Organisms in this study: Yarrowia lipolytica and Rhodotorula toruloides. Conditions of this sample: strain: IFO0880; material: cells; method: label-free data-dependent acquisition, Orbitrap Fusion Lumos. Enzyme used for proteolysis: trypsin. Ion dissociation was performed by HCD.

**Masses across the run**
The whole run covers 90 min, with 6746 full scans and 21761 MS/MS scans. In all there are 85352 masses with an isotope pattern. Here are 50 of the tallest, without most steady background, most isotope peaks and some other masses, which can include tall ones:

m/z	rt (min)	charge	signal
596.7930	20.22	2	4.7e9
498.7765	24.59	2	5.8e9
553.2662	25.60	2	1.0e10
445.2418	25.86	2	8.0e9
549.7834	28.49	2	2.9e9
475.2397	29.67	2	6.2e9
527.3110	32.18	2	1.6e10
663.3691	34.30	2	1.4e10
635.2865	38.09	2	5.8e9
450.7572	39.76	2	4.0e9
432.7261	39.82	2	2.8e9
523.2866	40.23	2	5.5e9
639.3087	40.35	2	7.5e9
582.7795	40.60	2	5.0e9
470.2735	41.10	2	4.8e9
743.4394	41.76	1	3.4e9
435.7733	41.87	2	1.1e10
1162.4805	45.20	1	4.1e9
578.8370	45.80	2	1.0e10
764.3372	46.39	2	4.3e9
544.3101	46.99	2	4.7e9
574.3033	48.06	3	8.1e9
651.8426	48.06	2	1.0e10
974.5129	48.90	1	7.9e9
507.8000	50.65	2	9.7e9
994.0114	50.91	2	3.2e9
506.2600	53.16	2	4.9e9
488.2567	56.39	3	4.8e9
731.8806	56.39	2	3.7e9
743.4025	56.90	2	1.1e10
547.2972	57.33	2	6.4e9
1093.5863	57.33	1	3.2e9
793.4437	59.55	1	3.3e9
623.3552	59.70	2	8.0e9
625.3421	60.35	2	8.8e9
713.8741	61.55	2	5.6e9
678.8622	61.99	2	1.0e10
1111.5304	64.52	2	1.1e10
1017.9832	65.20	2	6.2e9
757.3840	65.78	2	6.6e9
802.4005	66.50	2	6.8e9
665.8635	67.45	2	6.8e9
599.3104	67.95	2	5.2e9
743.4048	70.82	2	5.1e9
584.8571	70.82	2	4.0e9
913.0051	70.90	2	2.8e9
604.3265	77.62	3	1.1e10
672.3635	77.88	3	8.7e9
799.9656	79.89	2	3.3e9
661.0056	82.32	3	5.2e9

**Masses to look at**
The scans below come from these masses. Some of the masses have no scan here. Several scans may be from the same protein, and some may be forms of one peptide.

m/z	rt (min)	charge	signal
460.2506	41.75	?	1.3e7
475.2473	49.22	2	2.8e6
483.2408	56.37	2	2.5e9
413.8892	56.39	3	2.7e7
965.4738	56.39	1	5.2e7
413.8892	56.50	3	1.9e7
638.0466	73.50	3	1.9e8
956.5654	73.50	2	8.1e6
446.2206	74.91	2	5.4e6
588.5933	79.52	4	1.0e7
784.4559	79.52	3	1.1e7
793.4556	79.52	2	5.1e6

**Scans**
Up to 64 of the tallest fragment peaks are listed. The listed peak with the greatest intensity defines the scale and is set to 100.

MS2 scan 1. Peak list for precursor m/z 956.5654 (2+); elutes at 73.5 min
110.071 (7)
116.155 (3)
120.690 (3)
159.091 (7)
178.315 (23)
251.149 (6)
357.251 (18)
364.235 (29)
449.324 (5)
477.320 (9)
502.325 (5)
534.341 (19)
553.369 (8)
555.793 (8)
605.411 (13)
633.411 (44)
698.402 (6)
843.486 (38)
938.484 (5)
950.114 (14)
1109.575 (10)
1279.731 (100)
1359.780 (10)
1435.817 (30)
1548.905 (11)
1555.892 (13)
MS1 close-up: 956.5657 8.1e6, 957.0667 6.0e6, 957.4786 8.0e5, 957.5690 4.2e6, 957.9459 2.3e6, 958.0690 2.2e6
Top hit: LIHLGVPTAQLSEPVPLK - fairly confident, 90%
Fragment ions:
* 357.25 = y3+ +PLK
* 553.37 = y5+ +PV
* 1279.73 = y12+
* 1435.82 = y14+ +GV
* 1548.91 = y15+ +L
* 843.49 = y16++ +H
* 364.24 = b3+ +LIH
* 477.32 = b4+ +L
* 534.34 = b5+ +G
* 633.41 = b6+ +V
* 1359.78 = b13+
* 1555.89 = b15+ +PV
* 449.32 = a4+
* 605.41 = a6+
* 251.15 = int. IH
* 110.07 = imm H

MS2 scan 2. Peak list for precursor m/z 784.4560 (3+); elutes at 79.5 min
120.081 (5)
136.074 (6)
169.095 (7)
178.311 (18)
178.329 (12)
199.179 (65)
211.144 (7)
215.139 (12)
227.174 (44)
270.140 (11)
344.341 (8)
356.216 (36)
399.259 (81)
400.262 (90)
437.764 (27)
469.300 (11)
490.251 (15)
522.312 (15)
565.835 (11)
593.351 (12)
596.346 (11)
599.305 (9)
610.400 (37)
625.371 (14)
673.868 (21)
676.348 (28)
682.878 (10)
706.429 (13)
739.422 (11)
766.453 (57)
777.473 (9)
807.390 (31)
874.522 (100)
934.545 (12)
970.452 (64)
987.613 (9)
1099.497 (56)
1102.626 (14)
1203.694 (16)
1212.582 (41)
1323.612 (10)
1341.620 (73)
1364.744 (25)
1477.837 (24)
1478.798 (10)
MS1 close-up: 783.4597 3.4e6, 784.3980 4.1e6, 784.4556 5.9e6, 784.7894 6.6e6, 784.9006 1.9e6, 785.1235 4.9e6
Top hit: RAPLSIQPATLTDLPALAPIHR - fairly confident, 90%
Fragment ions:
* 522.31 = y4+
* 593.35 = y5+ +A
* 706.43 = y6+ +L
* 777.47 = y7+ +A
* 874.52 = y8+ +P
* 437.76 = y8++
* 987.61 = y9+ +L
* 1102.63 = y10+ +D
* 1203.69 = y11+ +T
* 766.45 = b7+
* 934.55 = b9+ +PA
* 625.37 = b12++ +TLT
* 1364.74 = b13+ +D
* 682.88 = b13++
* 1477.84 = b14+ +L
* 739.42 = b14++
* 565.84 = b11-H2O++
* 673.87 = b13-H2O++
* 599.31 = int. PATLTD
Further peaks fit a co-eluting peptide: LIELEYMSVDDLK (2+, m/z 784.40): b2+ 227.17, b3+ 356.22, b4+ 469.30, y4+ 490.25, y6+ 676.35, y7+ 807.39, y8+ 970.45, y9+ 1099.50, y10+ 1212.58, y11+ 1341.62

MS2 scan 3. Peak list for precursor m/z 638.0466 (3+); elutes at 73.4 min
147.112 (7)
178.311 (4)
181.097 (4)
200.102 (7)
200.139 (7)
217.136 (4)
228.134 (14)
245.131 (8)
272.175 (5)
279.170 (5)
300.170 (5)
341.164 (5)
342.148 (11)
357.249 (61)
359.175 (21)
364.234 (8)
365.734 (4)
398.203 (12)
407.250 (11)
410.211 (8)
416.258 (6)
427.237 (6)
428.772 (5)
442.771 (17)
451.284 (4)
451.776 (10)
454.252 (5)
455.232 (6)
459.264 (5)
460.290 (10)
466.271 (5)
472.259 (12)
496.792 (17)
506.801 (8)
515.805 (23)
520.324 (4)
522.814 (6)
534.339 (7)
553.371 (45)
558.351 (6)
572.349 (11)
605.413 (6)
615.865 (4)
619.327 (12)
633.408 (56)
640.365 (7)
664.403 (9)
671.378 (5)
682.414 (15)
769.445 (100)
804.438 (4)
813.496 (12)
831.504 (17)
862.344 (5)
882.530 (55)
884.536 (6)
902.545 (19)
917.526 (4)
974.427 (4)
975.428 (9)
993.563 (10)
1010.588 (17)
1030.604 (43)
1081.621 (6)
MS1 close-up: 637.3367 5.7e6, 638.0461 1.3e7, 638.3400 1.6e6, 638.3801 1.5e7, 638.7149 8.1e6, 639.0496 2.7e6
Same neutral mass as scan 1, at another charge and at about the same time. Shared peaks include that scan's b3+, b5+, b6+, y3+ and y5+.
Top hit: LIHLGVPTAQLSEPVPLK - confident, 99%
Fragment ions:
* 147.11 = y1+ +K
* 357.25 = y3+ +PL
* 553.37 = y5+ +PV
* 682.41 = y6+ +E
* 769.45 = y7+ +S
* 882.53 = y8+ +L
* 1010.59 = y9+ +Q
* 1081.62 = y10+ +A
* 640.37 = y12++ +PT
* 364.23 = b3+ +LIH
* 534.34 = b5+ +LG
* 633.41 = b6+ +V
* 365.73 = b7++ +P
* 831.50 = b8+ +T
* 416.26 = b8++
* 902.55 = b9+ +A
* 451.78 = b9++
* 1030.60 = b10+ +Q
* 515.81 = b10++
* 572.35 = b11++ +L
* 615.87 = b12++ +S
* 664.40 = y6-H2O+
* 993.56 = y9-NH3+
* 496.79 = y9-H2O++
* 813.50 = b8-H2O+
* 407.25 = b8-H2O++
* 884.54 = b9-H2O+
* 442.77 = b9-H2O++
* 506.80 = b10-H2O++
* 671.38 = b13-H2O++
* 605.41 = a6+
* 200.10 = int. AQ
* 398.20 = int. PTAQ

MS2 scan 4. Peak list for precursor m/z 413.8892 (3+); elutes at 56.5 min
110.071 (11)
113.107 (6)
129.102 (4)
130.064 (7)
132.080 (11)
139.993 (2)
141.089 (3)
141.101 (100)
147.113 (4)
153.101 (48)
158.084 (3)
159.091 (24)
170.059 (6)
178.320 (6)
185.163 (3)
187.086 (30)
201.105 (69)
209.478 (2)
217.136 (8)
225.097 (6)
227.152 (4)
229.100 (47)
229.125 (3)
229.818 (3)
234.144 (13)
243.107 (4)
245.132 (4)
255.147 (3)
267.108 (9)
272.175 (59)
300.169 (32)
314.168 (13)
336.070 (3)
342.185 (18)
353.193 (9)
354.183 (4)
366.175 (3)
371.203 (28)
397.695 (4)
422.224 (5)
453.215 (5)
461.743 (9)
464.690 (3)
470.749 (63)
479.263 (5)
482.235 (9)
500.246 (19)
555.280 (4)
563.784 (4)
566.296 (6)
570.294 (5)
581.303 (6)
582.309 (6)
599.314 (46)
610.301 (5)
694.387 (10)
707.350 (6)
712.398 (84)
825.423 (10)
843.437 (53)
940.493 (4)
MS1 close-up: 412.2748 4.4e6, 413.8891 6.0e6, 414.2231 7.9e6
Top hit: LWPMIVEHSK - confident, 99%
Fragment ions:
* 147.11 = y1+ +K
* 234.14 = y2+ +S
* 371.20 = y3+ +H
* 500.25 = y4+ +E
* 599.31 = y5+ +V
* 712.40 = y6+ +I
* 843.44 = y7+ +M
* 422.22 = y7++
* 940.49 = y8+ +P
* 470.75 = y8++
* 314.17 = y8+++
* 563.78 = y9++ +W
* 300.17 = b2+ +LW
* 129.10 = y1-H2O+
* 353.19 = y3-H2O+
* 482.24 = y4-H2O+
* 581.30 = y5-H2O+
* 694.39 = y6-H2O+
* 825.42 = y7-H2O+
* 461.74 = y8-H2O++
* 555.28 = y9-NH3++
* 272.18 = a2+
* 201.11 = int. PM-CO
* 217.14 = int. MI-CO
* 225.10 = int. HS
* 229.10 = int. PM
* 245.13 = int. MI
* 267.11 = int. EH
* 342.19 = int. PMI
* 366.18 = int. VEH
* 479.26 = int. IVEH
* 570.29 = int. PMIVE
* 707.35 = int. PMIVEH
* 110.07 = imm H
* 159.09 = imm W

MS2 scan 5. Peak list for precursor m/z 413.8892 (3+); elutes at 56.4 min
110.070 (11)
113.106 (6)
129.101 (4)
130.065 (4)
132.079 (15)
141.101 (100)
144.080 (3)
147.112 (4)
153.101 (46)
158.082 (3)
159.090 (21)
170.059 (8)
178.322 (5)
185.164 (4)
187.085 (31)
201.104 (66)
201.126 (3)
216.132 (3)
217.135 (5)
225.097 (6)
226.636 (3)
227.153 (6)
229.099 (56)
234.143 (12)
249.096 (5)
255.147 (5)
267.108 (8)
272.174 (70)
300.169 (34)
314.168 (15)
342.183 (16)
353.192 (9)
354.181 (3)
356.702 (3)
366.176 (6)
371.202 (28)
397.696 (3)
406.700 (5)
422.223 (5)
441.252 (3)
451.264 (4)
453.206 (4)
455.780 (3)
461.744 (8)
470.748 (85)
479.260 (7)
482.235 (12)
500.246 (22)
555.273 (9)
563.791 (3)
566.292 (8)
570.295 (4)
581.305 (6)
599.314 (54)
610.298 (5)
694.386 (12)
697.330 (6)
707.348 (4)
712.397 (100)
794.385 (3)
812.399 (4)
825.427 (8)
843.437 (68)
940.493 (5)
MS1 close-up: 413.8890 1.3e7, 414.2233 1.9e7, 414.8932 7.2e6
Same precursor as scan 4 and at about the same time. Shared peaks include scan 4's y5+, y6+, y7+, y7++, y8+, y8++, y8+++ and y9++.
Top hit: LWPMIVEHSK - confident, 99%
Fragment ions:
* 147.11 = y1+ +K
* 234.14 = y2+ +S
* 371.20 = y3+ +H
* 500.25 = y4+ +E
* 599.31 = y5+ +V
* 712.40 = y6+ +I
* 356.70 = y6++
* 843.44 = y7+ +M
* 422.22 = y7++
* 940.49 = y8+ +P
* 470.75 = y8++
* 314.17 = y8+++
* 563.79 = y9++ +W
* 300.17 = b2+ +LW
* 129.10 = y1-H2O+
* 216.13 = y2-H2O+
* 353.19 = y3-H2O+
* 354.18 = y3-NH3+
* 482.24 = y4-H2O+
* 581.31 = y5-H2O+
* 694.39 = y6-H2O+
* 825.43 = y7-H2O+
* 461.74 = y8-H2O++
* 555.27 = y9-NH3++
* 272.17 = a2+
* 201.10 = int. PM-CO
* 225.10 = int. HS
* 229.10 = int. PM
* 249.10 = int. EH-H2O
* 267.11 = int. EH
* 342.18 = int. PMI
* 366.18 = int. VEH
* 441.25 = int. PMIV
* 453.21 = int. VEHS
* 479.26 = int. IVEH
* 570.30 = int. PMIVE
* 707.35 = int. PMIVEH
* 110.07 = imm H
* 159.09 = imm W

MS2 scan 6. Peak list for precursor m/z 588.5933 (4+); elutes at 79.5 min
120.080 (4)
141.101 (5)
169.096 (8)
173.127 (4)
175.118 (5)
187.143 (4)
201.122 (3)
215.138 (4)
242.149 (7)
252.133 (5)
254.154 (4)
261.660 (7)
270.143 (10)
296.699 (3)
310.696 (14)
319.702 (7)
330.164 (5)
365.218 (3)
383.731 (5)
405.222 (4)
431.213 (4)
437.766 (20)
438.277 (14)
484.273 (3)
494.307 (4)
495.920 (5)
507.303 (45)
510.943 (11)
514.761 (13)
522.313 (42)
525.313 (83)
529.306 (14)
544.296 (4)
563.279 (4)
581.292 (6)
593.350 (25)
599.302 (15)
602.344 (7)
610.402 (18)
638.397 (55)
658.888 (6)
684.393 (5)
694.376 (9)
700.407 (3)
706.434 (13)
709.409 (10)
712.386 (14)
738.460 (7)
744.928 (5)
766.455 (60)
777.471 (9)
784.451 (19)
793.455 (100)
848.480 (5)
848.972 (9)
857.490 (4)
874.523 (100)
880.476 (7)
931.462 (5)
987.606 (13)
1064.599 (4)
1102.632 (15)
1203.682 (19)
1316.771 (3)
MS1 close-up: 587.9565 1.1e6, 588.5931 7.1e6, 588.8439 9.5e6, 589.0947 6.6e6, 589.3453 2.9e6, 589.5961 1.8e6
Same neutral mass as scan 2, at another charge and at about the same time. Shared peaks include that scan's y5+, y6+, y7+, y8+, y8++, y9+, y10+ and y11+.
Top hit: RAPLSIQPATLTDLPALAPIHR - confident, 99%
Fragment ions:
* 175.12 = y1+ +R
* 522.31 = y4+ +PIH
* 261.66 = y4++
* 593.35 = y5+ +A
* 706.43 = y6+ +L
* 777.47 = y7+ +A
* 874.52 = y8+ +P
* 437.77 = y8++
* 987.61 = y9+ +L
* 494.31 = y9++
* 1102.63 = y10+ +D
* 1203.68 = y11+ +T
* 602.34 = y11++
* 1316.77 = y12+ +L
* 658.89 = y12++
* 709.41 = y13++ +T
* 744.93 = y14++ +A
* 793.46 = y15++ +P
* 529.31 = y15+++
* 857.49 = y16++ +Q
* 438.28 = b4+
* 525.31 = b5+ +S
* 638.40 = b6+ +I
* 319.70 = b6++
* 766.46 = b7+ +Q
* 383.73 = b7++
* 700.41 = y13-H2O++
* 784.45 = y15-H2O++
* 848.48 = y16-H2O++
* 848.97 = y16-NH3++
* 507.30 = b5-H2O+
* 254.15 = b5-H2O++
* 310.70 = b6-H2O++
* 610.40 = a6+
* 738.46 = a7+
* 141.10 = int. AP-CO
* 169.10 = int. AP
* 173.13 = int. LS-CO
* 187.14 = int. TL-CO
* 201.12 = int. LS
* 215.14 = int. TL
* 242.15 = int. IQ
* 252.13 = int. PAT-H2O
* 270.14 = int. PAT
* 330.16 = int. LTD
* 431.21 = int. TLTD
* 484.27 = int. PATLT
* 599.30 = int. PATLTD

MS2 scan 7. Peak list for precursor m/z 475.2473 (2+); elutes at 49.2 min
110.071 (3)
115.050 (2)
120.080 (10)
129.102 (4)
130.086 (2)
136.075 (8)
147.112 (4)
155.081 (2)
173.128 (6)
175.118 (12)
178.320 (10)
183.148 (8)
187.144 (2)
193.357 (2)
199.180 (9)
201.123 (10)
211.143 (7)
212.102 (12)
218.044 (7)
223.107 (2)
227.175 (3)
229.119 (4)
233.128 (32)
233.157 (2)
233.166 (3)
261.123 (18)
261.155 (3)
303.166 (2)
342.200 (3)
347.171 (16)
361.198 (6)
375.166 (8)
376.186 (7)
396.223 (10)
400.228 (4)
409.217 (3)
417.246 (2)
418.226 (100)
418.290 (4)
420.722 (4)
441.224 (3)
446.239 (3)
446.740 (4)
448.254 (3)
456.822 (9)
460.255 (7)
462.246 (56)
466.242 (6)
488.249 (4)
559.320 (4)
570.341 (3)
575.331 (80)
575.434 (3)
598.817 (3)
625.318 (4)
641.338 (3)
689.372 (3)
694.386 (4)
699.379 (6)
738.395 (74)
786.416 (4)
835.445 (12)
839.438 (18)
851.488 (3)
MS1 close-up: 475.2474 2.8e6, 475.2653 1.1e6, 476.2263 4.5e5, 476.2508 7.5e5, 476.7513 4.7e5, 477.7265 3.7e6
Top hit: GGPYITWR - confident, 99%
Fragment ions:
* 175.12 = y1+ +R
* 361.20 = y2+ +W
* 462.25 = y3+ +T
* 575.33 = y4+ +I
* 738.40 = y5+ +Y
* 835.45 = y6+ +P
* 418.23 = y6++
* 446.74 = y7++ +G
* 115.05 = b2+ +GG
* 212.10 = b3+ +P
* 375.17 = b4+ +Y
* 488.25 = b5+ +I
* 409.22 = y6-H2O++
* 347.17 = a4+
* 460.26 = a5+
* 466.24 = precursor-H2O++
* 155.08 = int. GP
* 233.13 = int. PY-CO
* 261.12 = int. PY
* 136.08 = imm Y

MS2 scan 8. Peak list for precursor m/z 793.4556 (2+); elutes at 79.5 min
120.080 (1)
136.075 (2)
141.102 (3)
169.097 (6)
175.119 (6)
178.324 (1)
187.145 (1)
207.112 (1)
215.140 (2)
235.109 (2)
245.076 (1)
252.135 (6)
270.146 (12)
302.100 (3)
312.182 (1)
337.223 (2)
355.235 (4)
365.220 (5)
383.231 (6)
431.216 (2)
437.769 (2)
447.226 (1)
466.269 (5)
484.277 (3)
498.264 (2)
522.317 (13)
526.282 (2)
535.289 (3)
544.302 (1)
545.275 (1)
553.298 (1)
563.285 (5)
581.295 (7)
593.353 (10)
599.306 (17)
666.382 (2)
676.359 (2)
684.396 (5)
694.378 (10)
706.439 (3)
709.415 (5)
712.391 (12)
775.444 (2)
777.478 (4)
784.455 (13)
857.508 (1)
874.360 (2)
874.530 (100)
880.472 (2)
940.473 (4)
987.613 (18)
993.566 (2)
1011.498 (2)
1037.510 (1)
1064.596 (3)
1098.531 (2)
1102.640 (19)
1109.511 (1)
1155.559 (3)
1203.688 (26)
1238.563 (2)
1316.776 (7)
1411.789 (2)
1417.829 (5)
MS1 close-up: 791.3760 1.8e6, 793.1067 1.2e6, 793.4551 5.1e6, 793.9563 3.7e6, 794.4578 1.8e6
Against scan 6, this peptide measures about 765.45 Da lighter. The two peak together, so the shorter may have broken off the longer in the ion source. Recurring here: that scan's y7+, y8+, y8++, y9+, y10+, y11+, y12+ and y13++.
Top hit: PATLTDLPALAPIHR - confident, 99%
Fragment ions:
* 175.12 = y1+ +R
* 312.18 = y2+ +H
* 522.32 = y4+ +PI
* 593.35 = y5+ +A
* 706.44 = y6+ +L
* 777.48 = y7+ +A
* 874.53 = y8+ +P
* 437.77 = y8++
* 987.61 = y9+ +L
* 1102.64 = y10+ +D
* 1203.69 = y11+ +T
* 1316.78 = y12+ +L
* 1417.83 = y13+ +T
* 709.42 = y13++
* 169.10 = b2+ +PA
* 270.15 = b3+ +T
* 383.23 = b4+ +L
* 484.28 = b5+ +T
* 599.31 = b6+ +D
* 712.39 = b7+ +L
* 993.57 = b10+ +PAL
* 1064.60 = b11+ +A
* 1411.79 = b14+ +PIH
* 857.51 = y8-NH3+
* 252.14 = b3-H2O+
* 365.22 = b4-H2O+
* 466.27 = b5-H2O+
* 581.30 = b6-H2O+
* 694.38 = b7-H2O+
* 141.10 = a2+
* 355.24 = a4+
* 684.40 = a7+
* 784.46 = precursor-H2O++
* 187.15 = int. TL-CO
* 215.14 = int. TL
* 431.22 = int. TLTD

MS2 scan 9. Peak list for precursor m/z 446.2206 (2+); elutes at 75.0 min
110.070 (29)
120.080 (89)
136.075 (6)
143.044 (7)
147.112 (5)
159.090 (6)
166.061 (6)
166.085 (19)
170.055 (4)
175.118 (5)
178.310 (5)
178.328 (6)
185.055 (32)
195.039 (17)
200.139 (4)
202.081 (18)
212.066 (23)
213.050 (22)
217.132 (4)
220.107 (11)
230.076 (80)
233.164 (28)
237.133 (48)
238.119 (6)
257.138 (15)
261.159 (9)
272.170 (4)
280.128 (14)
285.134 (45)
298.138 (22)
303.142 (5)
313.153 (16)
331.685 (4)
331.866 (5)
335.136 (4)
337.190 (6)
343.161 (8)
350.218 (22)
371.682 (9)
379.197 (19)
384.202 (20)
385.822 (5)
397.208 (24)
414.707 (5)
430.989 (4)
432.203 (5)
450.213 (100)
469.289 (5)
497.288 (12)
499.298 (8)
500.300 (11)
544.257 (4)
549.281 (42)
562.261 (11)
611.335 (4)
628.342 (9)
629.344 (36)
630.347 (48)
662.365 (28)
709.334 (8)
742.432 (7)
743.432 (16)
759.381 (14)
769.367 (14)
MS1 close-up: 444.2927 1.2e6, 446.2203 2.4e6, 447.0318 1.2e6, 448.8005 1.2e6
Top hit: DNLVHFF - confident, 98%
Fragment ions:
* 166.09 = y1+ +F
* 313.15 = y2+ +F
* 450.21 = y3+ +H
* 549.28 = y4+ +V
* 662.37 = y5+ +L
* 331.69 = y5++
* 230.08 = b2+ +DN
* 343.16 = b3+ +L
* 432.20 = y3-H2O+
* 759.38 = y6-NH3+
* 212.07 = b2-H2O+
* 213.05 = b2-NH3+
* 562.26 = b5-NH3+
* 709.33 = b6-NH3+
* 202.08 = a2+
* 237.13 = int. VH
* 257.14 = int. HF-CO
* 285.13 = int. HF
* 350.22 = int. LVH
* 384.20 = int. VHF
* 497.29 = int. LVHF
* 110.07 = imm H
* 120.08 = imm F

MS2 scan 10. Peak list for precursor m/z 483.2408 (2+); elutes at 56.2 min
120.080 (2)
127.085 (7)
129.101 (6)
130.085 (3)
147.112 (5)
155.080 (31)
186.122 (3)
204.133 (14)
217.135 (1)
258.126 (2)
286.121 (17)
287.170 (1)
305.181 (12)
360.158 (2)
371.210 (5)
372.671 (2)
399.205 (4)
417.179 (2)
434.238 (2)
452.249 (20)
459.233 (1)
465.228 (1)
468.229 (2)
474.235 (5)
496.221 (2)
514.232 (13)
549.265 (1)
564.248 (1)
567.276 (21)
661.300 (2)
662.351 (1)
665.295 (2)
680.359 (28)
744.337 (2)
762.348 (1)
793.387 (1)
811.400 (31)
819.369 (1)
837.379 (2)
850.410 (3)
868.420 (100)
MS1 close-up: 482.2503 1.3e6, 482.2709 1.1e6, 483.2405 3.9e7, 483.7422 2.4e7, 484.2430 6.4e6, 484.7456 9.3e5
Top hit: PGMLDFTGK - fairly confident, 90%
Fragment ions:
* 147.11 = y1+ +K
* 204.13 = y2+ +G
* 305.18 = y3+ +T
* 452.25 = y4+ +F
* 567.28 = y5+ +D
* 680.36 = y6+ +L
* 811.40 = y7+ +M
* 868.42 = y8+ +G
* 155.08 = b2+ +PG
* 286.12 = b3+ +M
* 399.21 = b4+ +L
* 514.23 = b5+ +D
* 661.30 = b6+ +F
* 762.35 = b7+ +T
* 819.37 = b8+ +G
* 129.10 = y1-H2O+
* 130.09 = y1-NH3+
* 186.12 = y2-H2O+
* 287.17 = y3-H2O+
* 434.24 = y4-H2O+
* 549.27 = y5-H2O+
* 662.35 = y6-H2O+
* 793.39 = y7-H2O+
* 850.41 = y8-H2O+
* 496.22 = b5-H2O+
* 744.34 = b7-H2O+
* 127.09 = a2+
* 258.13 = a3+
* 371.21 = a4+
* 474.24 = precursor-H2O++
* 360.16 = int. MLD
* 417.18 = int. GMLD
* 120.08 = imm F

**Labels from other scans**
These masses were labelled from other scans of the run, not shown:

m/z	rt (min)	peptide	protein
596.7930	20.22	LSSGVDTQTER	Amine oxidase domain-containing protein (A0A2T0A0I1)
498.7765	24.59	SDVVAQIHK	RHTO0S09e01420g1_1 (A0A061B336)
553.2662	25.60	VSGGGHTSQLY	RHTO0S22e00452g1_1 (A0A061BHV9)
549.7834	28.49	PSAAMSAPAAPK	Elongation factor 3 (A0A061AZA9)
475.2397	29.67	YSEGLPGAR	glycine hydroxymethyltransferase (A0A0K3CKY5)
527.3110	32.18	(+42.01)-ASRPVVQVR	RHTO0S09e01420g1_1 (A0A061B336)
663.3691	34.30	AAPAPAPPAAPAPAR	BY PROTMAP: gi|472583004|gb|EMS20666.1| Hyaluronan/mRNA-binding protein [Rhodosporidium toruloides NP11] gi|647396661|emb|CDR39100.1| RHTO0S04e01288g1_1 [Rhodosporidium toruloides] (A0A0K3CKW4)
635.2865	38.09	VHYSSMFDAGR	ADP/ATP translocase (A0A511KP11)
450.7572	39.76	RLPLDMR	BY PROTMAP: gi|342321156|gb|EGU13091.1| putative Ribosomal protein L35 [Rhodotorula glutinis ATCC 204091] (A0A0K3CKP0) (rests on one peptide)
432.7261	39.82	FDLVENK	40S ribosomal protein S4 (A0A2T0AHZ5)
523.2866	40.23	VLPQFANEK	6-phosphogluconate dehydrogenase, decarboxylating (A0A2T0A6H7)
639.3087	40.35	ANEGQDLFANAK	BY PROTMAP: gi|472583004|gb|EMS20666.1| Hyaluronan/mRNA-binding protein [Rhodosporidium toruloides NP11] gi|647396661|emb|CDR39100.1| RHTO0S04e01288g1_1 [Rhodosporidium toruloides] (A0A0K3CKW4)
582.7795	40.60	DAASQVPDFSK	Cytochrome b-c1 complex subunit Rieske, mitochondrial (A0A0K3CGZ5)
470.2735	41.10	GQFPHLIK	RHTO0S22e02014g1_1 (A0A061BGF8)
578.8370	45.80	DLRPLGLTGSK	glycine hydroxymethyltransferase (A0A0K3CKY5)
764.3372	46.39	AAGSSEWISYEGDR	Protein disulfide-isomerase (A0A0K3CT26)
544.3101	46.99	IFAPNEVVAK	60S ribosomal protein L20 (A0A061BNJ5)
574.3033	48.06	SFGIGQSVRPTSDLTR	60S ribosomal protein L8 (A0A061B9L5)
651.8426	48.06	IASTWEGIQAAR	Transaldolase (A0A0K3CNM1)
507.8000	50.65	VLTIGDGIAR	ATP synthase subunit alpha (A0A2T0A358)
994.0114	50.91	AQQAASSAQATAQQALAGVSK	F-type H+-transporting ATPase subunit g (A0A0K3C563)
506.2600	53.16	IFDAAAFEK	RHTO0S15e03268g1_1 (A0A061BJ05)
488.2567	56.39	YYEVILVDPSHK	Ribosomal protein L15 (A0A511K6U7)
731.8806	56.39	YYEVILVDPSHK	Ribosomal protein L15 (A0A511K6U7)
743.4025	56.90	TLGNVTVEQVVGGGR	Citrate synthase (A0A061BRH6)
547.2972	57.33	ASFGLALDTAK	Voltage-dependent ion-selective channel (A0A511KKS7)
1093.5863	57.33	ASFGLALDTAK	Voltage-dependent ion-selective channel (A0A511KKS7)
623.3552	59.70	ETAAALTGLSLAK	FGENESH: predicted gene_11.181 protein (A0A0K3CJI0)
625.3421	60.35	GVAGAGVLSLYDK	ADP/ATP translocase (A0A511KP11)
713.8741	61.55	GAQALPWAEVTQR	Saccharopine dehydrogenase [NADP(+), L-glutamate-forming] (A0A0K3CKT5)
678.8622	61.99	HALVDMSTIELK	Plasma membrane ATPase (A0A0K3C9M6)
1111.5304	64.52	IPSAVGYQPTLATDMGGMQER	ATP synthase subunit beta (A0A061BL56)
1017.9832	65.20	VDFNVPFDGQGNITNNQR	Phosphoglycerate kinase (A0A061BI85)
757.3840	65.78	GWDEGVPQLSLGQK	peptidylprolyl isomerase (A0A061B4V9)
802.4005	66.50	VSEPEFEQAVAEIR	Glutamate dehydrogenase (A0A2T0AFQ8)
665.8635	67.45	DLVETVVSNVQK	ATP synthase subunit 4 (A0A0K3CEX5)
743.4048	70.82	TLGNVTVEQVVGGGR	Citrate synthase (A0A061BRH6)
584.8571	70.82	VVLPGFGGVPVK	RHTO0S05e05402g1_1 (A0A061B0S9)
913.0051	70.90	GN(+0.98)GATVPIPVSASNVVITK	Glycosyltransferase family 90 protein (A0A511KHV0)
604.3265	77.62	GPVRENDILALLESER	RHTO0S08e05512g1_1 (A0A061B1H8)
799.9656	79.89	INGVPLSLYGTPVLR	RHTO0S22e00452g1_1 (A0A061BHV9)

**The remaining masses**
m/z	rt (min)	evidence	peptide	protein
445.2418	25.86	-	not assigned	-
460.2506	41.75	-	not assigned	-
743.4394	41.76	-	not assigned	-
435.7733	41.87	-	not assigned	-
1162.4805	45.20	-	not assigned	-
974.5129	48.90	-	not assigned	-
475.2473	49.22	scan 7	GGPYITWR	Peroxidase (A0A0K3CBX9)
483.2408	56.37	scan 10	PGMLDFTGK	-
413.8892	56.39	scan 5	LWPMIVEHSK	Acyl-CoA N-acyltransferase (A0A0K3CAZ7)
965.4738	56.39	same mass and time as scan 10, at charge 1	PGMLDFTGK	-
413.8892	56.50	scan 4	LWPMIVEHSK	Acyl-CoA N-acyltransferase (A0A0K3CAZ7)
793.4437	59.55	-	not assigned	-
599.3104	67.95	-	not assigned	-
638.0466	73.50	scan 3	LIHLGVPTAQLSEPVPLK	Peroxidase (A0A0K3CBX9)
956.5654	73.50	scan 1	LIHLGVPTAQLSEPVPLK	Peroxidase (A0A0K3CBX9)
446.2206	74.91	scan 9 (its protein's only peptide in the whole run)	DNLVHFF	ASTRA-associated protein 1 (A0A0K3CAS3) (rests on one peptide)
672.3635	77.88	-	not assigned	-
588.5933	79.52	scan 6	RAPLSIQPATLTDLPALAPIHR	Acyl-CoA N-acyltransferase (A0A0K3CAZ7)
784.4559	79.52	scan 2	RAPLSIQPATLTDLPALAPIHR	Acyl-CoA N-acyltransferase (A0A0K3CAZ7)
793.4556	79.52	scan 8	PATLTDLPALAPIHR	Acyl-CoA N-acyltransferase (A0A0K3CAZ7)
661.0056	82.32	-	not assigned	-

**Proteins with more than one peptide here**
- Scans 1, 3 and 7: 2 peptides of Peroxidase (FGENESH: predicted gene_3.362, A0A0K3CBX9). These scans cover residues 187-194 and 337-354 of its 364 residues.
- Scans 2, 4, 5, 6 and 8: 3 peptides of Acyl-CoA N-acyltransferase (FGENESH: predicted gene_3.32, A0A0K3CAZ7). These scans cover residues 197-218 and 392-401 of its 402 residues.